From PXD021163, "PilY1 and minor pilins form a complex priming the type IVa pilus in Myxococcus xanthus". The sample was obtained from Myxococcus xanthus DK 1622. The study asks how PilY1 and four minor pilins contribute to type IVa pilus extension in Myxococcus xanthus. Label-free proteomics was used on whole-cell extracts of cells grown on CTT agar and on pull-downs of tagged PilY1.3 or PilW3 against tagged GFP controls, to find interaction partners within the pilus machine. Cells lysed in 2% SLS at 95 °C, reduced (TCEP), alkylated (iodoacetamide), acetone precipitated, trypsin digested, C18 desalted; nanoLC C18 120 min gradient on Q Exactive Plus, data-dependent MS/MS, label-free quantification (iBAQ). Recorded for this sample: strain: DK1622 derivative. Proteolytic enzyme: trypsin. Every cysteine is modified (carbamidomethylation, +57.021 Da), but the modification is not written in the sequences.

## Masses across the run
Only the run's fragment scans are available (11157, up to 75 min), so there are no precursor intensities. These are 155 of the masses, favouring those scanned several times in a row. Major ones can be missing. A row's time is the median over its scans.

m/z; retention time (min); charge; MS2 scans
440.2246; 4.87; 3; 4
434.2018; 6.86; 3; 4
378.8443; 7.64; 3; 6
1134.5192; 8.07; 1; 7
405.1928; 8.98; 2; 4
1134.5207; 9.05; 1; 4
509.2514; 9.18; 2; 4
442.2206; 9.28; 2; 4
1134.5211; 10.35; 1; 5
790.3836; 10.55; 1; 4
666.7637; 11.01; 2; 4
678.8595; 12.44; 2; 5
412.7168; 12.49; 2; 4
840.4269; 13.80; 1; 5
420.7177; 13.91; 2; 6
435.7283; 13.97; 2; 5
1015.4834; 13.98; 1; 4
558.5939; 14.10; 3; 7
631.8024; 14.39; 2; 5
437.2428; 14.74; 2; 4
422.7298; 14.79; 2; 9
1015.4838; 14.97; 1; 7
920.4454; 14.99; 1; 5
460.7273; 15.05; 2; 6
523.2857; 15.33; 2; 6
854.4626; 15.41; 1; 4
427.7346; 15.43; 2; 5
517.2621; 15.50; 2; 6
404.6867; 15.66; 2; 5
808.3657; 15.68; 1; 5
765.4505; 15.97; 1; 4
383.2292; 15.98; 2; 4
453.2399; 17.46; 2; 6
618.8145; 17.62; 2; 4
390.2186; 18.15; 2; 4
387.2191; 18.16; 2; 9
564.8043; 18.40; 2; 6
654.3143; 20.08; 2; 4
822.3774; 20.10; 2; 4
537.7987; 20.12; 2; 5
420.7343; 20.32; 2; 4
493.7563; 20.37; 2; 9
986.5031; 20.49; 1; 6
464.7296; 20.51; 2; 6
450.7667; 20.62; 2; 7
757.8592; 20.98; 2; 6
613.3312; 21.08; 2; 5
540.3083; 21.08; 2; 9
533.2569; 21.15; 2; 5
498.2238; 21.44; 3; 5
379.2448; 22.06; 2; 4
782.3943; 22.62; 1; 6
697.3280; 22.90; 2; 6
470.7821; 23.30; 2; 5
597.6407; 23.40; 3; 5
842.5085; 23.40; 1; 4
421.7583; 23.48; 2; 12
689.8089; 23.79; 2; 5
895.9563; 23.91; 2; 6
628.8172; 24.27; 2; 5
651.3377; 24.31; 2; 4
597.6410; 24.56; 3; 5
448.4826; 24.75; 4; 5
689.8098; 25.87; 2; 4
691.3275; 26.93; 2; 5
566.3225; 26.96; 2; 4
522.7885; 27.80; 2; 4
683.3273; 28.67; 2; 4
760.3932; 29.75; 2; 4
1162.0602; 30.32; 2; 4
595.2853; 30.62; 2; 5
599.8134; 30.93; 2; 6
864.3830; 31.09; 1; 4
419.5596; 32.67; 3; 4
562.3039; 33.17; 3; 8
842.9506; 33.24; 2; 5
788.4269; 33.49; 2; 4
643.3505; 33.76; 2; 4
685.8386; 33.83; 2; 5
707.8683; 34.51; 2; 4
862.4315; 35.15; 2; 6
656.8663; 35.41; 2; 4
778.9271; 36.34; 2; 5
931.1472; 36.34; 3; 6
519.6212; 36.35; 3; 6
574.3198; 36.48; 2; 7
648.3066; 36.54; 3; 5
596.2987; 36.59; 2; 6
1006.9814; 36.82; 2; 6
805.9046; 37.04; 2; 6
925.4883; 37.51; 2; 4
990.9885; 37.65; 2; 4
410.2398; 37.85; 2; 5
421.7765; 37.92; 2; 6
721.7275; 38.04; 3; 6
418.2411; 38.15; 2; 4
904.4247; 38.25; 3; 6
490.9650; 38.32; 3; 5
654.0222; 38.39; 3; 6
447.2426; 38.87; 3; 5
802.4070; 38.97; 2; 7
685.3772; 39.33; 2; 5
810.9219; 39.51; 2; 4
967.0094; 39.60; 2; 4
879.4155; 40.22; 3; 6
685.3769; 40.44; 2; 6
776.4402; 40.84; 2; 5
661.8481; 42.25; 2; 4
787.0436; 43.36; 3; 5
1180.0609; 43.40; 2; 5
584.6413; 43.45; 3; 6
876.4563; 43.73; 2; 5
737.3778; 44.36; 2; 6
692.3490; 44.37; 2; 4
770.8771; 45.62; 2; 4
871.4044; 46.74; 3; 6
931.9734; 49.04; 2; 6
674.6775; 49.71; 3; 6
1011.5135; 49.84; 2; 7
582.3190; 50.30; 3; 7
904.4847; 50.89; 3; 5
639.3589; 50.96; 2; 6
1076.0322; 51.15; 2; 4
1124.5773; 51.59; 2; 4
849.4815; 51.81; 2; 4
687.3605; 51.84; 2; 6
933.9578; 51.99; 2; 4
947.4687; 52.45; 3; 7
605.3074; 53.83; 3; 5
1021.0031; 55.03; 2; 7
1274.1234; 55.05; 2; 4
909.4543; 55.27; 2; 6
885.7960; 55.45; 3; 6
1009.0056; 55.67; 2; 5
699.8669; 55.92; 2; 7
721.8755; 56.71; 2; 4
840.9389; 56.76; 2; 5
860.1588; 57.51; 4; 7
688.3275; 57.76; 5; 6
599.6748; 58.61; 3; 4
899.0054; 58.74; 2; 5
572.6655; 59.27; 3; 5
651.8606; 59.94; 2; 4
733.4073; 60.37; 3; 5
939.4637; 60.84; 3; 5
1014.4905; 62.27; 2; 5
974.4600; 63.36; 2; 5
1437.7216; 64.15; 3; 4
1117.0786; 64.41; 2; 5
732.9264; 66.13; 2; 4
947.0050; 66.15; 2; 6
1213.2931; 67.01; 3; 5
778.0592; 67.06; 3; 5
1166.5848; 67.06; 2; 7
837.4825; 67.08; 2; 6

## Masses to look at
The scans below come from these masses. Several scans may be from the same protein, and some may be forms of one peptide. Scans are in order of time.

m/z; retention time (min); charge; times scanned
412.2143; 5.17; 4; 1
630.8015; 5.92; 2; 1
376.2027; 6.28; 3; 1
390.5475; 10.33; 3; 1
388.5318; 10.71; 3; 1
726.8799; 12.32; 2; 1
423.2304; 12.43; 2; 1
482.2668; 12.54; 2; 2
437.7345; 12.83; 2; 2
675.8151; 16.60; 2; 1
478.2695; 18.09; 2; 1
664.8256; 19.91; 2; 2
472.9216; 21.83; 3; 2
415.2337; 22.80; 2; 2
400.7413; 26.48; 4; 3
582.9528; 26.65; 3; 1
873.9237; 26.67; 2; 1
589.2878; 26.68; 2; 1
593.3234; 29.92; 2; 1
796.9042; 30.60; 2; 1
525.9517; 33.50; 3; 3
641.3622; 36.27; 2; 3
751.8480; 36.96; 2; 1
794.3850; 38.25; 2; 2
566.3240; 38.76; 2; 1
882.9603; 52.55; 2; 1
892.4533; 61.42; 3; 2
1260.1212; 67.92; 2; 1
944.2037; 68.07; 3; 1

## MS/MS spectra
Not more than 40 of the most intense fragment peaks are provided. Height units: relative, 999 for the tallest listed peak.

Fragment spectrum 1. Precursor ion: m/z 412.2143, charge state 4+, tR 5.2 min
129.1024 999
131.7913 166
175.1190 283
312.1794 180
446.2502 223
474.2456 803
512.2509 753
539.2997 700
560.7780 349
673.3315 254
Peak identities: 175.1190 -> y1 | 312.1794 -> y2 | 512.2509 -> y8 2+ | 560.7780 -> y9 2+ | 673.3315 -> y11 2+
Hits: {"ATKPQPPEAEREHR": 0.90}
Protein: Aspartate ammonia-lyase (MXAN_3400, Q1D6X6)

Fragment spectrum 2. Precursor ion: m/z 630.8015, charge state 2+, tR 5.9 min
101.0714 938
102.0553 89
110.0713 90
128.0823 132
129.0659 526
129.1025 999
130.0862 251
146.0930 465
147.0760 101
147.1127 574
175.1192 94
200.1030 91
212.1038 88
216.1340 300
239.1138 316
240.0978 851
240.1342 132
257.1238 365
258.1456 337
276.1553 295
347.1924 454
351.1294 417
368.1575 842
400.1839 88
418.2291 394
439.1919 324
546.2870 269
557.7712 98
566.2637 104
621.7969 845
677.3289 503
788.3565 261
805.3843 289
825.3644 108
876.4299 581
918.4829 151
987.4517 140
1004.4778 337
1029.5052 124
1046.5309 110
Peak identities: 101.0714 -> a1 | 102.0553 -> Imm-E | 129.1025 -> y1-H2O | 130.0862 -> y1-NH3 | 147.1127 -> y1 | 200.1030 -> internal-QA | 239.1138 -> b2-H2O | 240.0978 -> b2-NH3 | 257.1238 -> b2 | 258.1456 -> y2-H2O | 276.1553 -> y2 | 347.1924 -> y3 | 368.1575 -> b3-NH3 | 400.1839 -> internal-QAAE | 418.2291 -> y4 | 439.1919 -> b4-NH3 | 546.2870 -> y5 | 557.7712 -> y10-H2O 2+ | 566.2637 -> b5-H2O | 621.7969 -> precursor-H2O 2+ | 677.3289 -> y6 | 788.3565 -> y7-NH3 | 805.3843 -> y7 | 825.3644 -> b7-H2O | 876.4299 -> y8 | 987.4517 -> y9-NH3 | 1004.4778 -> y9
Hits: {"QQQAQMQAAEK": 0.99}
Protein: Adventurous gliding motility protein AglT (aglT, Q1D2U6)

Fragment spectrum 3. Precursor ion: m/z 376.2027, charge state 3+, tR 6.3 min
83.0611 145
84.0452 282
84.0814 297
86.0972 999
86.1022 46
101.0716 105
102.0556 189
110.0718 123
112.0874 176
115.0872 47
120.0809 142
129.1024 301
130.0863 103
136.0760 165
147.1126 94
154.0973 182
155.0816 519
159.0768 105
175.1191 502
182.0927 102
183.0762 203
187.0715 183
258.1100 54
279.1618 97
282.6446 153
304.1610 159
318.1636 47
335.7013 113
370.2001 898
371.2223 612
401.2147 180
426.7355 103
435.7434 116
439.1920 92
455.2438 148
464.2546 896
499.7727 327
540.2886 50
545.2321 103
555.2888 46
Peak identities: 84.0452 -> Imm-E-H2O | 86.0972 -> Imm-L/I | 101.0716 -> a1 | 102.0556 -> Imm-E | 112.0874 -> Imm-R-NH3 | 159.0768 -> internal-GE-CO | 175.1191 -> y1 | 182.0927 -> b2-H2O | 183.0762 -> b2-NH3 | 187.0715 -> internal-GE | 258.1100 -> internal-AGE | 279.1618 -> y4 2+ | 304.1610 -> y2 | 335.7013 -> y5 2+ | 370.2001 -> precursor-H2O 3+ | 371.2223 -> y6 2+ | 401.2147 -> y3 | 426.7355 -> y7-H2O 2+ | 435.7434 -> y7 2+ | 439.1920 -> b5-H2O | 464.2546 -> y8 2+ | 499.7727 -> y9 2+ | 540.2886 -> y4-NH3
Hits: {"QAGEAIRPER": 0.99}
Protein: Lipoprotein (MXAN_3504, Q1D6M5)

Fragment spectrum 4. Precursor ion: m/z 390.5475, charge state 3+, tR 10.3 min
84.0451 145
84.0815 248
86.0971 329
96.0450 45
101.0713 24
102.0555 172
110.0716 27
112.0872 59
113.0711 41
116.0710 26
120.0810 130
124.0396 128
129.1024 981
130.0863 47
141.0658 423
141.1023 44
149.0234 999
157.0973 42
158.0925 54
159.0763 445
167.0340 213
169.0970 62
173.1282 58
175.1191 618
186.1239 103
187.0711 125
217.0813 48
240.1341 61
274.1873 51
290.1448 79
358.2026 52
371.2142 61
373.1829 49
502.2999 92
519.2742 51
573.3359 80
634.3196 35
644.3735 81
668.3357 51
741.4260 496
Peak identities: 84.0451 -> Imm-E-H2O | 84.0815 -> Imm-K-NH3 | 86.0971 -> Imm-L/I | 102.0555 -> Imm-E | 112.0872 -> Imm-R-NH3 | 158.0925 -> y1-NH3 | 159.0763 -> a2 | 175.1191 -> y1 | 187.0711 -> b2 | 240.1341 -> internal-PAA | 290.1448 -> y2 | 371.2142 -> y7 2+ | 502.2999 -> y4 | 573.3359 -> y5 | 644.3735 -> y6 | 668.3357 -> b8 | 741.4260 -> y7
Hits: {"GEGGKPAALVDR": 0.99}
Protein: Iron-sulfur cluster-binding protein, Rieske family (MXAN_0981, Q1DDN1)

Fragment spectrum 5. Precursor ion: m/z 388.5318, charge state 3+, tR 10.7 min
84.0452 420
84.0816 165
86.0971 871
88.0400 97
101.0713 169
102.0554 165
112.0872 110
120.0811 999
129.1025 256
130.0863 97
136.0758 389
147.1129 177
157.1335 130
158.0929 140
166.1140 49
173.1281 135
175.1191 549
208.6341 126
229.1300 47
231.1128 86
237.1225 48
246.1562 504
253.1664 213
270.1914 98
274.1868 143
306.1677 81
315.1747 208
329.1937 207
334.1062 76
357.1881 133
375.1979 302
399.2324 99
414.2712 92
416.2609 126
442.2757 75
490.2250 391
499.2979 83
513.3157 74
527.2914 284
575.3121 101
Peak identities: 84.0452 -> Imm-E-H2O | 86.0971 -> Imm-L/I | 88.0400 -> Imm-D | 101.0713 -> Imm-Q | 102.0554 -> Imm-E | 112.0872 -> Imm-R-NH3 | 120.0811 -> Imm-F | 158.0929 -> y1-NH3 | 175.1191 -> y1 | 229.1300 -> y2-NH3 | 246.1562 -> y2 | 253.1664 -> b2-NH3 | 270.1914 -> b2 | 357.1881 -> y3-H2O | 375.1979 -> y3 | 399.2324 -> b3 | 490.2250 -> y4 | 499.2979 -> a4 | 527.2914 -> b4
Hits: {"LREQFDEAR": 0.99}
Protein: Aspartate ammonia-lyase (MXAN_3400, Q1D6X6)

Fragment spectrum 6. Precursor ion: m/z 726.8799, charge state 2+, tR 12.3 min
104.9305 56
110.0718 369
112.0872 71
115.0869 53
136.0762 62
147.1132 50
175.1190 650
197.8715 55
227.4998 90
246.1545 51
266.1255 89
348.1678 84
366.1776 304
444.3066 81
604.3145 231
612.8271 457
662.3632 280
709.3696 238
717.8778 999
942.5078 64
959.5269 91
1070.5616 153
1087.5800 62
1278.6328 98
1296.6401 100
Peak identities: 110.0718 -> Imm-H | 112.0872 -> Imm-R-NH3 | 175.1190 -> y1 | 266.1255 -> internal-HQ | 348.1678 -> b3-H2O | 366.1776 -> b3 | 444.3066 -> y3 | 604.3145 -> y10-NH3 2+ | 612.8271 -> y10 2+ | 662.3632 -> y11 2+ | 717.8778 -> precursor-H2O 2+ | 942.5078 -> y8-NH3 | 959.5269 -> y8 | 1070.5616 -> y9-NH3 | 1087.5800 -> y9 | 1278.6328 -> b11
Hits: {"EVHQGELSELRR": 0.99}
Protein: Na(+)/H(+) antiporter NhaA 2 (nhaA2, Q1CZI3)

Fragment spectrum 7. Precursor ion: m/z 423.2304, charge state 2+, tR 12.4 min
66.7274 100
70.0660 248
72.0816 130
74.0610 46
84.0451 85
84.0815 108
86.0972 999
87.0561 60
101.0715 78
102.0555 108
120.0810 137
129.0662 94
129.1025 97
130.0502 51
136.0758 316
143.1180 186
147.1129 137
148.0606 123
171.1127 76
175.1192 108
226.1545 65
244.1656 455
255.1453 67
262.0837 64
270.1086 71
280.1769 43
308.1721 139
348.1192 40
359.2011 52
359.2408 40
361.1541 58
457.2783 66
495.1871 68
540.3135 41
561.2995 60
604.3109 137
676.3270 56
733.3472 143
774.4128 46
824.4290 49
Peak identities: 70.0660 -> Imm-P | 72.0816 -> Imm-V | 84.0815 -> Imm-K-NH3 | 86.0972 -> Imm-L/I | 87.0561 -> Imm-N | 101.0715 -> a2 | 129.0662 -> b2 | 129.1025 -> y1-H2O | 143.1180 -> internal-GL-CO | 147.1129 -> y1 | 171.1127 -> internal-GL | 226.1545 -> y2-H2O | 244.1656 -> y2 | 262.0837 -> internal-M[Oxidation]N | 359.2011 -> y6 2+ | 361.1541 -> internal-M[Oxidation]NV | 457.2783 -> y4 | 540.3135 -> y5-CH4SO | 604.3109 -> y5 | 774.4128 -> y7
Hits: {"AGLM[Oxidation]NVPK": 0.99}
Protein: MotA/TolQ/ExbB proton channel family protein (MXAN_6862, Q1CX94)

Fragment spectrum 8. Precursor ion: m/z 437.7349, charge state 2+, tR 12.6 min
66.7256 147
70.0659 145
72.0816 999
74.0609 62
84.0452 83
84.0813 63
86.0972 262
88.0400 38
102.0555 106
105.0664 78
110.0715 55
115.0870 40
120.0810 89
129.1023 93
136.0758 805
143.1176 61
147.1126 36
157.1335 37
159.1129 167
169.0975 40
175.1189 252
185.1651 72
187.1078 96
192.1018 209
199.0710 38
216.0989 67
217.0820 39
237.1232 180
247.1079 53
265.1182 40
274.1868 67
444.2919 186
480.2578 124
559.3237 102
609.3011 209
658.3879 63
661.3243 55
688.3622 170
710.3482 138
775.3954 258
Peak identities: 72.0816 -> Imm-V | 84.0452 -> Imm-E-H2O | 86.0972 -> Imm-L/I | 88.0400 -> Imm-D | 102.0555 -> Imm-E | 159.1129 -> a2 | 169.0975 -> b2-H2O | 175.1189 -> y1 | 187.1078 -> b2 | 199.0710 -> internal-SE-H2O | 217.0820 -> internal-SE | 274.1868 -> y2 | 444.2919 -> y4 | 559.3237 -> y5 | 688.3622 -> y6 | 775.3954 -> y7
Hits: {"VSEDGIVR": 0.99}
Protein: Aspartate ammonia-lyase (MXAN_3400, Q1D6X6)

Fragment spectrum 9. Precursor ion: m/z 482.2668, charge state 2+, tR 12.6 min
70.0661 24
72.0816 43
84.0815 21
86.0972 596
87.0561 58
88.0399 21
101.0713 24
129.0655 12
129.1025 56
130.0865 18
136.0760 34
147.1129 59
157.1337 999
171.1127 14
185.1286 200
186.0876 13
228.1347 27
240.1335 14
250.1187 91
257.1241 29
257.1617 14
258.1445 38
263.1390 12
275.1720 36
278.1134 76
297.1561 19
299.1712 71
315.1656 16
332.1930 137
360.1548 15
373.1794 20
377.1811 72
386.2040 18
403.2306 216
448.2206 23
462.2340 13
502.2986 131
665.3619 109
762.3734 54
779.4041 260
Peak identities: 72.0816 -> Imm-V | 84.0815 -> Imm-K-NH3 | 86.0972 -> Imm-L/I | 87.0561 -> Imm-N | 101.0713 -> Imm-Q | 129.0655 -> internal-AG | 129.1025 -> y1-H2O | 130.0865 -> y1-NH3 | 136.0760 -> Imm-Y | 147.1129 -> y1 | 157.1337 -> a2 | 171.1127 -> internal-VA | 185.1286 -> b2 | 186.0876 -> internal-GQ | 228.1347 -> internal-IN | 250.1187 -> internal-NY-CO | 257.1241 -> internal-AGQ | 257.1617 -> y2-H2O | 258.1445 -> y2-NH3 | 263.1390 -> internal-YV | 275.1720 -> y2 | 278.1134 -> internal-NY | 299.1712 -> b3 | 315.1656 -> y3-NH3 | 332.1930 -> y3 | 377.1811 -> internal-NYV | 386.2040 -> y4-NH3 | 403.2306 -> y4 | 448.2206 -> internal-NYVA | 462.2340 -> b4 | 502.2986 -> y5 | 665.3619 -> y6 | 762.3734 -> y7-NH3 | 779.4041 -> y7
Hits: {"AINYVAGQK": 0.99}
Protein: MotA/TolQ/ExbB proton channel family protein (MXAN_6862, Q1CX94)

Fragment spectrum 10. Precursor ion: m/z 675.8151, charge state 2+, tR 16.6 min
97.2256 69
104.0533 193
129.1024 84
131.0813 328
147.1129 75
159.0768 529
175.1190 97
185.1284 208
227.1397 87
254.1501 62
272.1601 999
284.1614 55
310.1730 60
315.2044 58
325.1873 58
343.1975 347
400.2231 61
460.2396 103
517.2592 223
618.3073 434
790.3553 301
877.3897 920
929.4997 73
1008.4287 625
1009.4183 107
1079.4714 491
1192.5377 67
Peak identities: 104.0533 -> Imm-M | 129.1024 -> y1-H2O | 131.0813 -> a2 | 147.1129 -> y1 | 159.0768 -> b2 | 185.1284 -> internal-AL | 254.1501 -> b3-H2O | 272.1601 -> b3 | 315.2044 -> a4 | 325.1873 -> b4-H2O | 343.1975 -> b4 | 460.2396 -> y4 | 517.2592 -> y5 | 618.3073 -> y6 | 790.3553 -> y8 | 877.3897 -> y9 | 1008.4287 -> y10 | 1079.4714 -> y11 | 1192.5377 -> y12
Hits: {"SALAMSGDTGPTDK": 0.99}
Protein: cAMP phosphodiesterases class-II (MXAN_2703, Q1D8V3)

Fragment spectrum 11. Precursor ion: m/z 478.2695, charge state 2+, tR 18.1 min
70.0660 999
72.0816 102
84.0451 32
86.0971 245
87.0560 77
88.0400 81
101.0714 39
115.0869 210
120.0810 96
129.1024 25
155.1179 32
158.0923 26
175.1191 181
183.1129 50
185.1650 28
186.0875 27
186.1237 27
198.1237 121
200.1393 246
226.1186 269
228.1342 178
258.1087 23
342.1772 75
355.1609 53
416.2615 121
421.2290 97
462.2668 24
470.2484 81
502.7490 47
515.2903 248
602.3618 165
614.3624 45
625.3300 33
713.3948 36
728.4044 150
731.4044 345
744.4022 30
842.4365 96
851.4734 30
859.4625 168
Peak identities: 70.0660 -> Imm-P | 72.0816 -> Imm-V | 86.0971 -> Imm-L/I | 87.0560 -> a1 | 158.0923 -> y1-NH3 | 175.1191 -> y1 | 200.1393 -> a2 | 228.1342 -> b2 | 342.1772 -> b3 | 515.2903 -> y5 | 614.3624 -> y6 | 728.4044 -> y7
Hits: {"NLNVPTAAR": 0.99}
Protein: MotA/TolQ/ExbB proton channel family protein (MXAN_6862, Q1CX94)

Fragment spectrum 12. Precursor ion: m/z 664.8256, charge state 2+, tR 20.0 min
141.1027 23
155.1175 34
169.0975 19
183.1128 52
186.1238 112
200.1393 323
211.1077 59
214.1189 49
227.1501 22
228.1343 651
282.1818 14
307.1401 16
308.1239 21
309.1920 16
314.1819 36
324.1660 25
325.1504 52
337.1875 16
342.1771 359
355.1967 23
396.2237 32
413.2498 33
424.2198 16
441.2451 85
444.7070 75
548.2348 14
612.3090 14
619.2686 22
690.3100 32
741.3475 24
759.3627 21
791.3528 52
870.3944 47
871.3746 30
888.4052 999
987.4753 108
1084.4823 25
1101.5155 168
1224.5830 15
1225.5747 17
Relative to scan 11, this peptide measures about 373.11 Da heavier. Shared peaks include scan 11's b2 and b3. Moved by the same mass: that scan's y1 to 548.2348 (y4 here), y5 to 888.4052 (y8 here), y6 to 987.4753 (y9 here), y7 to 1101.5155 (y10 here).
Peak identities: 186.1238 -> internal-NV-CO | 200.1393 -> a2 | 211.1077 -> b2-NH3 | 214.1189 -> internal-NV | 228.1343 -> b2 | 314.1819 -> a3 | 324.1660 -> b3-H2O | 325.1504 -> b3-NH3 | 342.1771 -> b3 | 413.2498 -> a4 | 424.2198 -> b4-NH3 | 441.2451 -> b4 | 444.7070 -> y8 2+ | 548.2348 -> y4 | 612.3090 -> internal-PTAARD | 619.2686 -> y5 | 690.3100 -> y6 | 791.3528 -> y7 | 870.3944 -> y8-H2O | 871.3746 -> y8-NH3 | 888.4052 -> y8 | 987.4753 -> y9 | 1084.4823 -> y10-NH3 | 1101.5155 -> y10
Hits: {"NLNVPTAARDEE": 0.99}
Protein: MotA/TolQ/ExbB proton channel family protein (MXAN_6862, Q1CX94)

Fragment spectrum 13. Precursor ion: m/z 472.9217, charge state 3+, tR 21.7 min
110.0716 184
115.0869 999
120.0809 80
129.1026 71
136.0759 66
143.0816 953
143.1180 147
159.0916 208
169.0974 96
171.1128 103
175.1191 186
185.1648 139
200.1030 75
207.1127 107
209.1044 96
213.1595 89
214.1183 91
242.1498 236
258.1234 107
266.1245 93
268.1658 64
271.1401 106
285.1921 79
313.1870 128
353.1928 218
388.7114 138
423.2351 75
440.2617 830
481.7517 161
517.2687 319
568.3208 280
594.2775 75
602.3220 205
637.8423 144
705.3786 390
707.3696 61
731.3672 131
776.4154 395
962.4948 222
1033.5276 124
Peak identities: 110.0716 -> Imm-H | 115.0869 -> a2 | 143.0816 -> b2 | 143.1180 -> internal-GI-CO | 159.0916 -> Imm-W | 169.0974 -> internal-PA | 171.1128 -> internal-GI | 175.1191 -> y1 | 200.1030 -> internal-AAG | 209.1044 -> internal-AH | 214.1183 -> b3 | 242.1498 -> internal-AGI | 258.1234 -> internal-AW | 266.1245 -> internal-HQ | 271.1401 -> b4 | 313.1870 -> internal-AAGI | 353.1928 -> y6 2+ | 388.7114 -> y7 2+ | 423.2351 -> y4-NH3 | 440.2617 -> y4 | 481.7517 -> y8 2+ | 517.2687 -> y9 2+ | 568.3208 -> y5 | 602.3220 -> y11 2+ | 637.8423 -> y12 2+ | 705.3786 -> y6 | 776.4154 -> y7 | 962.4948 -> y8 | 1033.5276 -> y9
Hits: {"AAAGIAWAHQPPAR": 0.99}
Protein: OmpA domain protein (MXAN_6246, Q1CYZ8)

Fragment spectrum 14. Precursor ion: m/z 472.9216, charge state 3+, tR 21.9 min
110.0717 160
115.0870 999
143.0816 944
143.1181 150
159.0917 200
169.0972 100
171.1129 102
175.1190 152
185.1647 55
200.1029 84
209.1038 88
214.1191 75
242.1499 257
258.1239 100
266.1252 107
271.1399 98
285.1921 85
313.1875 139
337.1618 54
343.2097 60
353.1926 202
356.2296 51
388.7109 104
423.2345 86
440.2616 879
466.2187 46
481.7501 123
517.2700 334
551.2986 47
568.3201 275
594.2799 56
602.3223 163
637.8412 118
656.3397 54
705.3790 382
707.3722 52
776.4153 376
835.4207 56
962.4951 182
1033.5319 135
The same precursor as scan 13 and at about the same time. Recurring here: that scan's y7, y7 2+, y8, y8 2+, y9, y9 2+, y11 2+ and y12 2+.
Peak identities: 110.0717 -> Imm-H | 115.0870 -> a2 | 143.0816 -> b2 | 143.1181 -> internal-GI-CO | 159.0917 -> Imm-W | 169.0972 -> internal-PA | 171.1129 -> internal-GI | 175.1190 -> y1 | 200.1029 -> internal-AAG | 209.1038 -> internal-AH | 214.1191 -> b3 | 242.1499 -> internal-AGI | 258.1239 -> internal-AW | 266.1252 -> internal-HQ | 271.1399 -> b4 | 313.1875 -> internal-AAGI | 337.1618 -> internal-AHQ | 343.2097 -> y3 | 353.1926 -> y6 2+ | 388.7109 -> y7 2+ | 423.2345 -> y4-NH3 | 440.2616 -> y4 | 466.2187 -> internal-AWAH | 481.7501 -> y8 2+ | 517.2700 -> y9 2+ | 551.2986 -> y5-NH3 | 568.3201 -> y5 | 602.3223 -> y11 2+ | 637.8412 -> y12 2+ | 705.3790 -> y6 | 776.4153 -> y7 | 962.4951 -> y8 | 1033.5319 -> y9
Hits: {"AAAGIAWAHQPPAR": 0.99}
Protein: OmpA domain protein (MXAN_6246, Q1CYZ8)

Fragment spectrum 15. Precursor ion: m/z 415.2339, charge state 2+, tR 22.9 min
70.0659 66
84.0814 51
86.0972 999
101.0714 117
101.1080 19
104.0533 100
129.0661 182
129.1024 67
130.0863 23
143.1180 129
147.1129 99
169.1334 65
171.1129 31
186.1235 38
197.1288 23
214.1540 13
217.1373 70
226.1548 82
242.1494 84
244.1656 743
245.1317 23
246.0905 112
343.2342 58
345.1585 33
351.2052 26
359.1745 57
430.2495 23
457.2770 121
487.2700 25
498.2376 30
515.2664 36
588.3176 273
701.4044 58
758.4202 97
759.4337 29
Compared with scan 7, the neutral mass is about 15.99 Da lighter. Shared peaks include scan 7's b2, y1, y2 and y4. Moved by the same mass, divided by the ion's charge: scan 7's y5 to 588.3176, y6 2+ to 351.2052, y7 to 758.4202.
Peak identities: 70.0659 -> Imm-P | 84.0814 -> Imm-K-NH3 | 86.0972 -> Imm-L/I | 101.0714 -> a2 | 101.1080 -> Imm-K | 104.0533 -> Imm-M | 129.0661 -> b2 | 129.1024 -> y1-H2O | 130.0863 -> y1-NH3 | 143.1180 -> internal-GL-CO | 147.1129 -> y1 | 169.1334 -> internal-VP-CO | 171.1129 -> internal-GL | 197.1288 -> internal-VP | 214.1540 -> a3 | 217.1373 -> internal-LM-CO | 226.1548 -> y2-H2O | 242.1494 -> b3 | 244.1656 -> y2 | 245.1317 -> internal-LM | 246.0905 -> internal-MN | 343.2342 -> y3 | 345.1585 -> internal-MNV | 351.2052 -> y6 2+ | 359.1745 -> internal-LMN | 457.2770 -> y4 | 588.3176 -> y5 | 701.4044 -> y6 | 758.4202 -> y7
Hits: {"AGLMNVPK": 0.99}
Protein: MotA/TolQ/ExbB proton channel family protein (MXAN_6862, Q1CX94)

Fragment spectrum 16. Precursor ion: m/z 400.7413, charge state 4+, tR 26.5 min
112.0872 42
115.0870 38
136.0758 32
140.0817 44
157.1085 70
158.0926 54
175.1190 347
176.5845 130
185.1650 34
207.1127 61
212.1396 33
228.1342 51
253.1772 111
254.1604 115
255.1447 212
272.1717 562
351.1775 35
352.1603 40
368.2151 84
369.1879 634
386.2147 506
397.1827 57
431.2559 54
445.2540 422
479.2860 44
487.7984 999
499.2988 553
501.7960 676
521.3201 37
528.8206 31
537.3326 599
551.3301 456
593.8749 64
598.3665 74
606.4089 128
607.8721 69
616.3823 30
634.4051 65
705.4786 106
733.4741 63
Peak identities: 112.0872 -> Imm-R-NH3 | 157.1085 -> y1-H2O | 158.0926 -> y1-NH3 | 175.1190 -> y1 | 176.5845 -> b3-NH3 2+ | 228.1342 -> internal-LN | 254.1604 -> b2 | 255.1447 -> y2-NH3 | 272.1717 -> y2 | 351.1775 -> b3-H2O | 352.1603 -> b3-NH3 | 368.2151 -> b6 2+ | 369.1879 -> b3 | 386.2147 -> y3 | 445.2540 -> b8 2+ | 499.2988 -> y4 | 501.7960 -> b9 2+ | 521.3201 -> internal-PIRPG | 551.3301 -> b10 2+ | 598.3665 -> y5 | 607.8721 -> b11 2+ | 616.3823 -> y11 2+ | 634.4051 -> internal-PIRPGI
Hits: {"RPDPIRPGIVLNPR": 0.99}
Protein: Lipoprotein (MXAN_2710, Q1D8U6)

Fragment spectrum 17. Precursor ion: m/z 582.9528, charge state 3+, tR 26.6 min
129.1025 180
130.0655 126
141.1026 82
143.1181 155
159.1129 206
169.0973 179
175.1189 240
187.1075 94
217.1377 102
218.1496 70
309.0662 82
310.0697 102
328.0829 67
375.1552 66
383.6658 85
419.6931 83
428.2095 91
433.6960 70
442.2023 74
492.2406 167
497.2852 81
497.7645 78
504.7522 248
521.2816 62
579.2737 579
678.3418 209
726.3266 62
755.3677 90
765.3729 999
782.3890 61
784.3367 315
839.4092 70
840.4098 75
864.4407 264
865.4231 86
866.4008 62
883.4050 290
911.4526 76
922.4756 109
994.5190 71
Peak identities: 159.1129 -> internal-VS-CO | 169.0973 -> internal-VS-H2O | 175.1189 -> y1 | 187.1075 -> internal-VS | 383.6658 -> b7-H2O 2+ | 433.6960 -> b8-NH3 2+ | 442.2023 -> b8 2+ | 492.2406 -> y4 | 579.2737 -> y5 | 678.3418 -> y6 | 765.3729 -> y7 | 784.3367 -> b7 | 864.4407 -> y8 | 883.4050 -> b8
Hits: {"TGHSWTNVVSVSSTER": 0.90}
Protein: Lipoprotein (MXAN_4153, Q1D4U5)

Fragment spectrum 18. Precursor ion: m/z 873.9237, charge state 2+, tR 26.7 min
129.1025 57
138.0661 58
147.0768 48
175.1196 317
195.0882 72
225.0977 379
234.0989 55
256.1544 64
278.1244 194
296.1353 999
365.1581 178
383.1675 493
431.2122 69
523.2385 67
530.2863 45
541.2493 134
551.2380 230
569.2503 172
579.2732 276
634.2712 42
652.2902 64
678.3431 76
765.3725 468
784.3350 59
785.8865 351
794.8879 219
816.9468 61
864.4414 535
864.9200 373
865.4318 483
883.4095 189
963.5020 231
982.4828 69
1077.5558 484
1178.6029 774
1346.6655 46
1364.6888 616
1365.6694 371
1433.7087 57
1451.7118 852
Same neutral mass as scan 17, at another charge and at about the same time. The peaks in common include scan 17's b7, b8, y1, y5, y6, y7 and y8.
Peak identities: 175.1196 -> y1 | 195.0882 -> internal-GH | 225.0977 -> internal-HS | 278.1244 -> b3-H2O | 296.1353 -> b3 | 365.1581 -> b4-H2O | 383.1675 -> b4 | 541.2493 -> a5 | 551.2380 -> b5-H2O | 569.2503 -> b5 | 579.2732 -> y5 | 652.2902 -> b6-H2O | 678.3431 -> y6 | 765.3725 -> y7 | 784.3350 -> b7 | 785.8865 -> y14-H2O 2+ | 794.8879 -> y14 2+ | 864.4414 -> y8 | 864.9200 -> precursor-H2O 2+ | 883.4095 -> b8 | 963.5020 -> y9 | 982.4828 -> b9 | 1077.5558 -> y10 | 1178.6029 -> y11 | 1346.6655 -> y12-H2O | 1364.6888 -> y12 | 1433.7087 -> y13-H2O | 1451.7118 -> y13
Hits: {"TGHSWTNVVSVSSTER": 0.99}
Protein: Lipoprotein (MXAN_4153, Q1D4U5)

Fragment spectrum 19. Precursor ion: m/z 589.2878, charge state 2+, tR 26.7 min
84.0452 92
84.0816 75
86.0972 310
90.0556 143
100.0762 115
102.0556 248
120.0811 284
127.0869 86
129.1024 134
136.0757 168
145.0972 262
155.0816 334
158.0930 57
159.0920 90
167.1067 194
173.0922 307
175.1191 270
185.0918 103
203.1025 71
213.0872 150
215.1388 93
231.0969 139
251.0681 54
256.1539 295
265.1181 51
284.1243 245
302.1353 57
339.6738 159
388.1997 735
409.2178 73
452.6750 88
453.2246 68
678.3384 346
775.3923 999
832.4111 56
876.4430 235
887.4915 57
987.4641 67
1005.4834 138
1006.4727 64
Peak identities: 84.0452 -> Imm-E-H2O | 102.0556 -> Imm-E | 120.0811 -> Imm-F | 145.0972 -> a2 | 155.0816 -> b2-H2O | 158.0930 -> y1-NH3 | 173.0922 -> b2 | 175.1191 -> y1 | 203.1025 -> internal-TE-CO | 213.0872 -> internal-TE-H2O | 231.0969 -> internal-TE | 284.1243 -> b3-H2O | 302.1353 -> b3 | 339.6738 -> y5 2+ | 388.1997 -> y6 2+ | 453.2246 -> y3 | 678.3384 -> y5 | 775.3923 -> y6 | 876.4430 -> y7 | 987.4641 -> y8-H2O | 1005.4834 -> y8
Hits: {"ATETPPQMFR": 0.99}
Protein: Cytochrome c-type biogenesis protein CcmE (ccmE, Q1D7C0)

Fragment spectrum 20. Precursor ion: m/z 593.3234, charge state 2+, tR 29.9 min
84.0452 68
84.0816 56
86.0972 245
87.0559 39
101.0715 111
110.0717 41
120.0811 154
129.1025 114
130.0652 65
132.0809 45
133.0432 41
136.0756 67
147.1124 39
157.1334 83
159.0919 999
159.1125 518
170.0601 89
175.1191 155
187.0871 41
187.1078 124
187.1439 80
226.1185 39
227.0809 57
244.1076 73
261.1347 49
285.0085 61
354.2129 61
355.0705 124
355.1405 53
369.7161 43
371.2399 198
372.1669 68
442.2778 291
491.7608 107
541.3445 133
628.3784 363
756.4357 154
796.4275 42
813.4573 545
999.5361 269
Peak identities: 84.0452 -> Imm-Q-NH3 | 101.0715 -> Imm-Q | 159.0919 -> Imm-W | 159.1125 -> a2 | 175.1191 -> y1 | 187.1078 -> b2 | 244.1076 -> internal-WG | 354.2129 -> y3-NH3 | 369.7161 -> y7-H2O 2+ | 371.2399 -> y3 | 372.1669 -> internal-WGQ | 442.2778 -> y4 | 491.7608 -> y9-NH3 2+ | 541.3445 -> y5 | 628.3784 -> y6 | 756.4357 -> y7 | 796.4275 -> y8-NH3 | 813.4573 -> y8 | 999.5361 -> y9
Hits: {"SVWGQSVAPVR": 0.99}
Protein: Lipoprotein (MXAN_6381, Q1CYL8)

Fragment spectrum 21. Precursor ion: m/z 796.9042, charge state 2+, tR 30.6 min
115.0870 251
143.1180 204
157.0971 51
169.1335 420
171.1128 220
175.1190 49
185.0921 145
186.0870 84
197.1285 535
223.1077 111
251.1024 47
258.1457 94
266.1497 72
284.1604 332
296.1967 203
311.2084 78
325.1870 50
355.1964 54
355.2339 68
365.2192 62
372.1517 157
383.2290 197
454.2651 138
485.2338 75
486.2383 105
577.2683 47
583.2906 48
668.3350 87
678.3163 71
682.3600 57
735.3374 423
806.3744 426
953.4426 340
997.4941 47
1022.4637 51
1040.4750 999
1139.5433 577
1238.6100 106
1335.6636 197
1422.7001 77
Peak identities: 143.1180 -> a2 | 157.0971 -> internal-SP-CO | 169.1335 -> internal-PV-CO | 171.1128 -> b2 | 175.1190 -> y1 | 185.0921 -> internal-SP | 197.1285 -> internal-PV | 258.1457 -> b3 | 266.1497 -> internal-VSP-H2O | 284.1604 -> internal-VSP | 296.1967 -> internal-PVV | 355.1964 -> b4 | 383.2290 -> internal-VSPV | 454.2651 -> b5 | 577.2683 -> y5 | 668.3350 -> y13 2+ | 678.3163 -> y6 | 735.3374 -> y7 | 806.3744 -> y8 | 953.4426 -> y9 | 1022.4637 -> y10-H2O | 1040.4750 -> y10 | 1139.5433 -> y11 | 1238.6100 -> y12 | 1335.6636 -> y13 | 1422.7001 -> y14
Hits: {"AVSPVVSFAGTNSNSR": 0.99}
Protein: Lipoprotein (MXAN_2710, Q1D8U6)

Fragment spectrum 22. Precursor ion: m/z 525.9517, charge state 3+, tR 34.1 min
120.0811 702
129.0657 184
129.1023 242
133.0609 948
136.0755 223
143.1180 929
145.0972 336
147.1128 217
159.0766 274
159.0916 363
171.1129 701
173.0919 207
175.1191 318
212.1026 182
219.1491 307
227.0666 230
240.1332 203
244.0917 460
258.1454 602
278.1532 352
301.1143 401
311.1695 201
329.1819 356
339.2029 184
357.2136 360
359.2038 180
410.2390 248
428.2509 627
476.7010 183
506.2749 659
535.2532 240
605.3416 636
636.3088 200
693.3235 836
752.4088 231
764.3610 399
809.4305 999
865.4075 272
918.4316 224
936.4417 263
Peak identities: 129.0657 -> internal-AG | 129.1023 -> y1-H2O | 143.1180 -> a2 | 145.0972 -> internal-AT-CO | 147.1128 -> y1 | 159.0766 -> internal-AS | 171.1129 -> b2 | 173.0919 -> internal-AT | 240.1332 -> b3-H2O | 258.1454 -> b3 | 278.1532 -> y2 | 311.1695 -> b4-H2O | 329.1819 -> b4 | 357.2136 -> internal-SAVV | 410.2390 -> b5-H2O | 428.2509 -> b5 | 535.2532 -> y5 | 693.3235 -> y7 | 764.3610 -> y8 | 865.4075 -> y9 | 918.4316 -> y10-H2O | 936.4417 -> y10
Hits: {"VASAVVIATAGTGAEMK": 0.99}
Protein: Lipoprotein (MXAN_2710, Q1D8U6)
Likely also present: DQGFVFSPR, 2+, precursor 526.76. Ions: 175.1191 -> y1 | 244.0917 -> b2 | 301.1143 -> b3 | 359.2038 -> y3 | 506.2749 -> y4 | 605.3416 -> y5 | 752.4088 -> y6 | 809.4305 -> y7

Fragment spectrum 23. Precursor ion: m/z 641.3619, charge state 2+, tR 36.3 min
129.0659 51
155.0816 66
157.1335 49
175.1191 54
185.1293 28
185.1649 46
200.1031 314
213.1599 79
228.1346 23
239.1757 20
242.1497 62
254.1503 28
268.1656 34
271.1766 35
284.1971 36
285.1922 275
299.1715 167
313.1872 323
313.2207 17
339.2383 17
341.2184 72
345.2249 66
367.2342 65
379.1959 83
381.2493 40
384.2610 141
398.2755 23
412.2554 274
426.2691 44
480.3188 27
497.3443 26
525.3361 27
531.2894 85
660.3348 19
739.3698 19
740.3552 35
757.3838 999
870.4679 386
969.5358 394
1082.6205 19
Peak identities: 129.0659 -> b2 | 157.1335 -> internal-AI-CO | 175.1191 -> y1 | 185.1293 -> internal-AI | 185.1649 -> internal-IV-CO | 200.1031 -> b3 | 213.1599 -> internal-IV | 242.1497 -> internal-GAI | 271.1766 -> y2-NH3 | 284.1971 -> internal-AIV | 285.1922 -> a4 | 313.1872 -> b4 | 341.2184 -> internal-GAIV | 345.2249 -> y3 | 379.1959 -> y7 2+ | 384.2610 -> a5 | 412.2554 -> b5 | 497.3443 -> a6 | 525.3361 -> b6 | 531.2894 -> y5 | 660.3348 -> y6 | 739.3698 -> y7-H2O | 740.3552 -> y7-NH3 | 757.3838 -> y7 | 870.4679 -> y8 | 969.5358 -> y9 | 1082.6205 -> y10
Hits: {"AGAIVIPEGEGLR": 0.99}
Protein: Outer membrane protein beta-barrel domain-containing protein (MXAN_5686, Q1D0J9)

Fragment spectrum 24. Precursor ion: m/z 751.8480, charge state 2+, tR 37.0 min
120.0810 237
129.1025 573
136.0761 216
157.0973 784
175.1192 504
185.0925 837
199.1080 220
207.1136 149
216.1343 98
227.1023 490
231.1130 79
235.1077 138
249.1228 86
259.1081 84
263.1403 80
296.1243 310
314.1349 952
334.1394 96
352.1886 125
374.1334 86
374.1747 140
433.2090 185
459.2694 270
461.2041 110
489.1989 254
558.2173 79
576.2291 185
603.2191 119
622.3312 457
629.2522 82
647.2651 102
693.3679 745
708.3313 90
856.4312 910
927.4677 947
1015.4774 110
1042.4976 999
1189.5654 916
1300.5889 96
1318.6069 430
Peak identities: 120.0810 -> Imm-F | 136.0761 -> Imm-Y | 157.0973 -> a2 | 175.1192 -> y1 | 185.0925 -> b2 | 199.1080 -> internal-PE-CO | 207.1136 -> internal-AY-CO | 227.1023 -> internal-PE | 235.1077 -> internal-AY | 296.1243 -> b3-H2O | 314.1349 -> b3 | 334.1394 -> internal-FDA | 433.2090 -> a4 | 459.2694 -> y4 | 461.2041 -> b4 | 489.1989 -> internal-PEFD | 558.2173 -> b5-H2O | 576.2291 -> b5 | 622.3312 -> y5 | 629.2522 -> b6-H2O | 647.2651 -> b6 | 693.3679 -> y6 | 708.3313 -> y12 2+ | 856.4312 -> y7 | 927.4677 -> y8 | 1042.4976 -> y9 | 1189.5654 -> y10 | 1300.5889 -> y11-H2O | 1318.6069 -> y11
Hits: {"SPEFDAYAYANVR": 0.99}
Protein: Hydrolase, alpha/beta fold family (MXAN_0220, Q1DFS1)

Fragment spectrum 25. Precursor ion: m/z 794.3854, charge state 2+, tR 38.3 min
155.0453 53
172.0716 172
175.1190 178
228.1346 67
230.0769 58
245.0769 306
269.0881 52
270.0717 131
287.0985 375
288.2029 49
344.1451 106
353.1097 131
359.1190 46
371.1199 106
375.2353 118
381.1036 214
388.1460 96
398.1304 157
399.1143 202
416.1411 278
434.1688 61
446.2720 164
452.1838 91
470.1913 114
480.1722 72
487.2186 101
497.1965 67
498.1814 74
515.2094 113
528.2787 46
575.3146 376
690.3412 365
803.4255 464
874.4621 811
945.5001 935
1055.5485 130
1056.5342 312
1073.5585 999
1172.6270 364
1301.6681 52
Peak identities: 155.0453 -> b2-NH3 | 172.0716 -> b2 | 175.1190 -> y1 | 228.1346 -> internal-VQ | 230.0769 -> internal-ND | 245.0769 -> internal-DE | 269.0881 -> b3-H2O | 270.0717 -> b3-NH3 | 287.0985 -> b3 | 288.2029 -> y2 | 344.1451 -> internal-DEV | 359.1190 -> internal-NDE | 375.2353 -> y3 | 388.1460 -> a4 | 398.1304 -> b4-H2O | 399.1143 -> b4-NH3 | 416.1411 -> b4 | 446.2720 -> y4 | 497.1965 -> b5-H2O | 498.1814 -> b5-NH3 | 515.2094 -> b5 | 528.2787 -> y10-H2O 2+ | 575.3146 -> y5 | 690.3412 -> y6 | 803.4255 -> y7 | 874.4621 -> y8 | 945.5001 -> y9 | 1055.5485 -> y10-H2O | 1056.5342 -> y10-NH3 | 1073.5585 -> y10 | 1172.6270 -> y11 | 1301.6681 -> y12
Hits: {"GNDEVQAALDEASLR": 0.99}
Protein: MotA/TolQ/ExbB proton channel family protein (MXAN_6862, Q1CX94)

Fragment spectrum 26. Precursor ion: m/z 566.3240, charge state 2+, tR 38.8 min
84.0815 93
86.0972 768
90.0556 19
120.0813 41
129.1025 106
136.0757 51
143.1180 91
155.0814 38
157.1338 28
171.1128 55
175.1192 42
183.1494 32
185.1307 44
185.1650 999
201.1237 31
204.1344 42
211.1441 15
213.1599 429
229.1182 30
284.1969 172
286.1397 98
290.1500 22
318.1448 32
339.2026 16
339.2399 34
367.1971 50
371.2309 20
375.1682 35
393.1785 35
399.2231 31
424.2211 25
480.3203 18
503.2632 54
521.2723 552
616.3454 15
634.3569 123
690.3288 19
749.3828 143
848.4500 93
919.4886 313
Peak identities: 84.0815 -> Imm-K-NH3 | 86.0972 -> Imm-L/I | 129.1025 -> y1-H2O | 136.0757 -> Imm-Y | 143.1180 -> internal-AV-CO | 155.0814 -> internal-PG | 171.1128 -> internal-AV | 183.1494 -> internal-LP-CO | 185.1650 -> a2 | 201.1237 -> internal-DL-CO | 204.1344 -> y2 | 211.1441 -> internal-LP | 213.1599 -> b2 | 229.1182 -> internal-DL | 284.1969 -> b3 | 286.1397 -> internal-AVD | 318.1448 -> internal-PGY | 367.1971 -> y3 | 375.1682 -> internal-PGYG | 399.2231 -> internal-IAVD | 424.2211 -> y4 | 521.2723 -> y5 | 634.3569 -> y6 | 749.3828 -> y7 | 848.4500 -> y8 | 919.4886 -> y9
Hits: {"VIAVDLPGYGK": 0.99}
Protein: Hydrolase, alpha/beta fold family (MXAN_0220, Q1DFS1)

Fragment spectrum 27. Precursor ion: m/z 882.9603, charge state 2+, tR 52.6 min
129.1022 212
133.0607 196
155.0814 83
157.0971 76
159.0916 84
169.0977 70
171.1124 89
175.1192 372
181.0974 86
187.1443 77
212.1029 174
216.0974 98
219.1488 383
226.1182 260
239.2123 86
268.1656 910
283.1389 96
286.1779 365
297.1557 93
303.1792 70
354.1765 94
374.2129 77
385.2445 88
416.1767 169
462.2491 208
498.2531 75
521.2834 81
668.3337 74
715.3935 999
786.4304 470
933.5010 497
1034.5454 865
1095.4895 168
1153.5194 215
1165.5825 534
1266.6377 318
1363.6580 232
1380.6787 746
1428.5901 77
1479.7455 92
Peak identities: 129.1022 -> internal-GV-CO | 155.0814 -> b2-H2O | 157.0971 -> internal-GV | 169.0977 -> internal-AP | 175.1192 -> y1 | 216.0974 -> internal-NT | 226.1182 -> internal-APG | 268.1656 -> b3-H2O | 286.1779 -> b3 | 385.2445 -> b4 | 462.2491 -> y4 | 715.3935 -> y7 | 786.4304 -> y8 | 933.5010 -> y9 | 1034.5454 -> y10 | 1165.5825 -> y11 | 1266.6377 -> y12 | 1363.6580 -> y13-NH3 | 1380.6787 -> y13 | 1479.7455 -> y14
Hits: {"ATLVNTMTFAPGVGMVR": 0.99}
Protein: Lipoprotein (MXAN_4153, Q1D4U5)

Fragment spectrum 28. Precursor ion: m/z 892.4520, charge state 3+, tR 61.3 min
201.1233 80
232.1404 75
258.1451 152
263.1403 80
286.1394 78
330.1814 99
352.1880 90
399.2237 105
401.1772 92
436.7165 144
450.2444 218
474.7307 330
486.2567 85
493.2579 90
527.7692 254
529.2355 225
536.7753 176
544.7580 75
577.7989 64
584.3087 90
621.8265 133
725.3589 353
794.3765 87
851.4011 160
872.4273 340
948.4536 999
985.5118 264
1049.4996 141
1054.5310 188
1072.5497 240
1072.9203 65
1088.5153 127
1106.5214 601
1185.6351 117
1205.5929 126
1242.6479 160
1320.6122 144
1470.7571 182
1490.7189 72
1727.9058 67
Peak identities: 201.1233 -> internal-LS | 232.1404 -> y2 | 258.1451 -> internal-SLG | 286.1394 -> internal-GLD | 399.2237 -> internal-LGLD | 401.1772 -> b3 | 436.7165 -> b8 2+ | 450.2444 -> y4 | 474.7307 -> y10 2+ | 493.2579 -> b9 2+ | 527.7692 -> b10-H2O 2+ | 529.2355 -> b5 | 536.7753 -> b10 2+ | 544.7580 -> y12-H2O 2+ | 584.3087 -> b11-H2O 2+ | 621.8265 -> b12 2+ | 725.3589 -> b7 | 794.3765 -> y8 | 851.4011 -> y9 | 872.4273 -> b8 | 948.4536 -> y10 | 985.5118 -> b9 | 1049.4996 -> y11 | 1054.5310 -> b10-H2O | 1072.5497 -> b10 | 1088.5153 -> y12-H2O | 1106.5214 -> y12 | 1185.6351 -> b11 | 1205.5929 -> y13 | 1242.6479 -> b12 | 1320.6122 -> y14 | 1470.7571 -> b14 | 1490.7189 -> y16 | 1727.9058 -> b17
Hits: {"REDGAPVFLSLGLDVGTPGGTADAFGR": 0.99}
Protein: OmpA domain protein (MXAN_6246, Q1CYZ8)

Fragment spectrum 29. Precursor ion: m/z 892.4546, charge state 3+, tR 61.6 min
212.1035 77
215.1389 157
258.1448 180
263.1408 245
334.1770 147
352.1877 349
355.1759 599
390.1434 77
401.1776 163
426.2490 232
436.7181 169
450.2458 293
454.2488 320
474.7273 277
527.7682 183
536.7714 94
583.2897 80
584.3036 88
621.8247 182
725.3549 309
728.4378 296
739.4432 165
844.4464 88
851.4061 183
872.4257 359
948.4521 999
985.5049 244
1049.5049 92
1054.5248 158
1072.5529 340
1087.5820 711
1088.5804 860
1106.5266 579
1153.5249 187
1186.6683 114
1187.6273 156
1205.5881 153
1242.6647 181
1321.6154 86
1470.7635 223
Same precursor as scan 28 and at about the same time. Shared peaks include scan 28's b14, y4, y9, y10, y10 2+, y11, y12 and y13.
Peak identities: 212.1035 -> internal-PGG | 258.1448 -> internal-SLG | 401.1776 -> b3 | 436.7181 -> b8 2+ | 450.2458 -> y4 | 474.7273 -> y10 2+ | 527.7682 -> b10-H2O 2+ | 536.7714 -> b10 2+ | 584.3036 -> b11-H2O 2+ | 621.8247 -> b12 2+ | 725.3549 -> b7 | 851.4061 -> y9 | 872.4257 -> b8 | 948.4521 -> y10 | 985.5049 -> b9 | 1049.5049 -> y11 | 1054.5248 -> b10-H2O | 1072.5529 -> b10 | 1106.5266 -> y12 | 1205.5881 -> y13 | 1242.6647 -> b12 | 1470.7635 -> b14
Hits: {"REDGAPVFLSLGLDVGTPGGTADAFGR": 0.90}
Protein: OmpA domain protein (MXAN_6246, Q1CYZ8)

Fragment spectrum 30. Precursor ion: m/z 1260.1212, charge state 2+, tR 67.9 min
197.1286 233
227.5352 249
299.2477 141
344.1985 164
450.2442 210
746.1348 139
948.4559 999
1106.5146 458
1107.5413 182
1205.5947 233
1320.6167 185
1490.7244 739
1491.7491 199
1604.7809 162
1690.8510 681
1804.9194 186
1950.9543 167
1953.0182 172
Compared with scan 28, the neutral mass is about 156.11 Da lighter. Shared peaks include that scan's y4, y10, y12, y13, y14 and y16.
Peak identities: 197.1286 -> internal-PV | 344.1985 -> internal-PVF | 450.2442 -> y4 | 948.4559 -> y10 | 1106.5146 -> y12 | 1205.5947 -> y13 | 1320.6167 -> y14 | 1490.7244 -> y16 | 1690.8510 -> y18 | 1950.9543 -> y20
Hits: {"EDGAPVFLSLGLDVGTPGGTADAFGR": 0.90}
Protein: OmpA domain protein (MXAN_6246, Q1CYZ8)

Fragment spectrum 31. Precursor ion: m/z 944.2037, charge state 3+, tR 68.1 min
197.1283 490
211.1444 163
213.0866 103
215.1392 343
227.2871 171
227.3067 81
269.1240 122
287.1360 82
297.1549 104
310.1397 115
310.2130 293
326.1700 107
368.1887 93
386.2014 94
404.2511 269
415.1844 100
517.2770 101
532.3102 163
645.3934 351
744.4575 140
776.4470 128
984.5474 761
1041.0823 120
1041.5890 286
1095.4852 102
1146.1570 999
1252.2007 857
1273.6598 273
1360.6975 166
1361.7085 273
Peak identities: 197.1283 -> b2-H2O | 211.1444 -> internal-LP | 213.0866 -> internal-PD | 215.1392 -> b2 | 310.1397 -> internal-PDP | 310.2130 -> b3-H2O | 326.1700 -> internal-LPD | 517.2770 -> y5 | 776.4470 -> y14 2+ | 984.5474 -> y18 2+ | 1041.0823 -> y19 2+ | 1041.5890 -> y19 2+ isotope | 1146.1570 -> y21 2+ | 1252.2007 -> y23 2+
Hits: {"ITLPDPLISEVTPVREDLLLVPTSGR": 0.90}
Protein: Lipoprotein (MXAN_1518, Q1DC53)

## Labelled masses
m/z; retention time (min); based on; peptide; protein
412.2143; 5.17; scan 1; ATKPQPPEAEREHR; Aspartate ammonia-lyase (Q1D6X6)
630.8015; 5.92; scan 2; QQQAQMQAAEK; aglT
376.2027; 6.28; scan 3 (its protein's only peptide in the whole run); QAGEAIRPER; Lipoprotein (Q1D6M5) (rests on one peptide)
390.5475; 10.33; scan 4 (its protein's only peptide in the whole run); GEGGKPAALVDR; Iron-sulfur cluster-binding protein, Rieske family (Q1DDN1) (rests on one peptide)
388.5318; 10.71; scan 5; LREQFDEAR; Aspartate ammonia-lyase (Q1D6X6)
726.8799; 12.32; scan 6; EVHQGELSELRR; nhaA2
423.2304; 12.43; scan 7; AGLM[Oxidation]NVPK; MotA/TolQ/ExbB proton channel family protein (Q1CX94)
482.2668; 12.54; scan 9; AINYVAGQK; MotA/TolQ/ExbB proton channel family protein (Q1CX94)
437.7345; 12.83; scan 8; VSEDGIVR; Aspartate ammonia-lyase (Q1D6X6)
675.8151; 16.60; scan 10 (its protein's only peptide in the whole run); SALAMSGDTGPTDK; cAMP phosphodiesterases class-II (Q1D8V3) (rests on one peptide)
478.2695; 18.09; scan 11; NLNVPTAAR; MotA/TolQ/ExbB proton channel family protein (Q1CX94)
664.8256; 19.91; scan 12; NLNVPTAARDEE; MotA/TolQ/ExbB proton channel family protein (Q1CX94)
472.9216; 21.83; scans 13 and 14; AAAGIAWAHQPPAR; OmpA domain protein (Q1CYZ8)
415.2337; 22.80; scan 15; AGLMNVPK; MotA/TolQ/ExbB proton channel family protein (Q1CX94)
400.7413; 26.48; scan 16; RPDPIRPGIVLNPR; Lipoprotein (Q1D8U6)
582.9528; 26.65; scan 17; TGHSWTNVVSVSSTER; Lipoprotein (Q1D4U5)
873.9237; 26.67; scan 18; TGHSWTNVVSVSSTER; Lipoprotein (Q1D4U5)
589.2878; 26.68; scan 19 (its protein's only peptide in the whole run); ATETPPQMFR; ccmE (rests on one peptide)
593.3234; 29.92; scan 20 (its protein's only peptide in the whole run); SVWGQSVAPVR; Lipoprotein (Q1CYL8) (rests on one peptide)
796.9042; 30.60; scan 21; AVSPVVSFAGTNSNSR; Lipoprotein (Q1D8U6)
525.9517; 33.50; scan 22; VASAVVIATAGTGAEMK; Lipoprotein (Q1D8U6)
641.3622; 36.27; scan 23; AGAIVIPEGEGLR; Outer membrane protein beta-barrel domain-containing protein (Q1D0J9)
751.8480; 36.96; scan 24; SPEFDAYAYANVR; Hydrolase, alpha/beta fold family (Q1DFS1)
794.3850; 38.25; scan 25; GNDEVQAALDEASLR; MotA/TolQ/ExbB proton channel family protein (Q1CX94)
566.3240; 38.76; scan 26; VIAVDLPGYGK; Hydrolase, alpha/beta fold family (Q1DFS1)
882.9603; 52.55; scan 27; ATLVNTMTFAPGVGMVR; Lipoprotein (Q1D4U5)
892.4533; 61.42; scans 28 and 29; REDGAPVFLSLGLDVGTPGGTADAFGR; OmpA domain protein (Q1CYZ8)
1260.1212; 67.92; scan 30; EDGAPVFLSLGLDVGTPGGTADAFGR; OmpA domain protein (Q1CYZ8)
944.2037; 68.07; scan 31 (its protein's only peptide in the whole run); ITLPDPLISEVTPVREDLLLVPTSGR; Lipoprotein (Q1DC53) (rests on one peptide)

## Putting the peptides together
- Scans 1, 5 and 8: 3 peptides of Aspartate ammonia-lyase (MXAN_3400, Q1D6X6). These scans cover residues 59-72, 156-164 and 475-482 of its 510 residues.
- Scans 7, 9, 11, 12, 15 and 25: 5 peptides of MotA/TolQ/ExbB proton channel family protein (MXAN_6862, Q1CX94). These scans cover residues 85-93, 103-125 and 234-245 of its 245 residues.
- Scans 13, 14, 28, 29 and 30: 3 peptides of OmpA domain protein (MXAN_6246, Q1CYZ8). These scans cover residues 161-187 and 301-314 of its 538 residues.
- Scans 16, 21 and 22: 3 peptides of Lipoprotein (MXAN_2710, Q1D8U6). These scans cover residues 119-135, 137-152 and 296-309 of its 531 residues.
- Scans 17, 18 and 27: 2 peptides of Lipoprotein (MXAN_4153, Q1D4U5). These scans cover residues 114-129 and 162-178 of its 211 residues.
- Scans 24 and 26: 2 peptides of Hydrolase, alpha/beta fold family (MXAN_0220, Q1DFS1). These scans cover residues 111-121 and 242-254 of its 396 residues.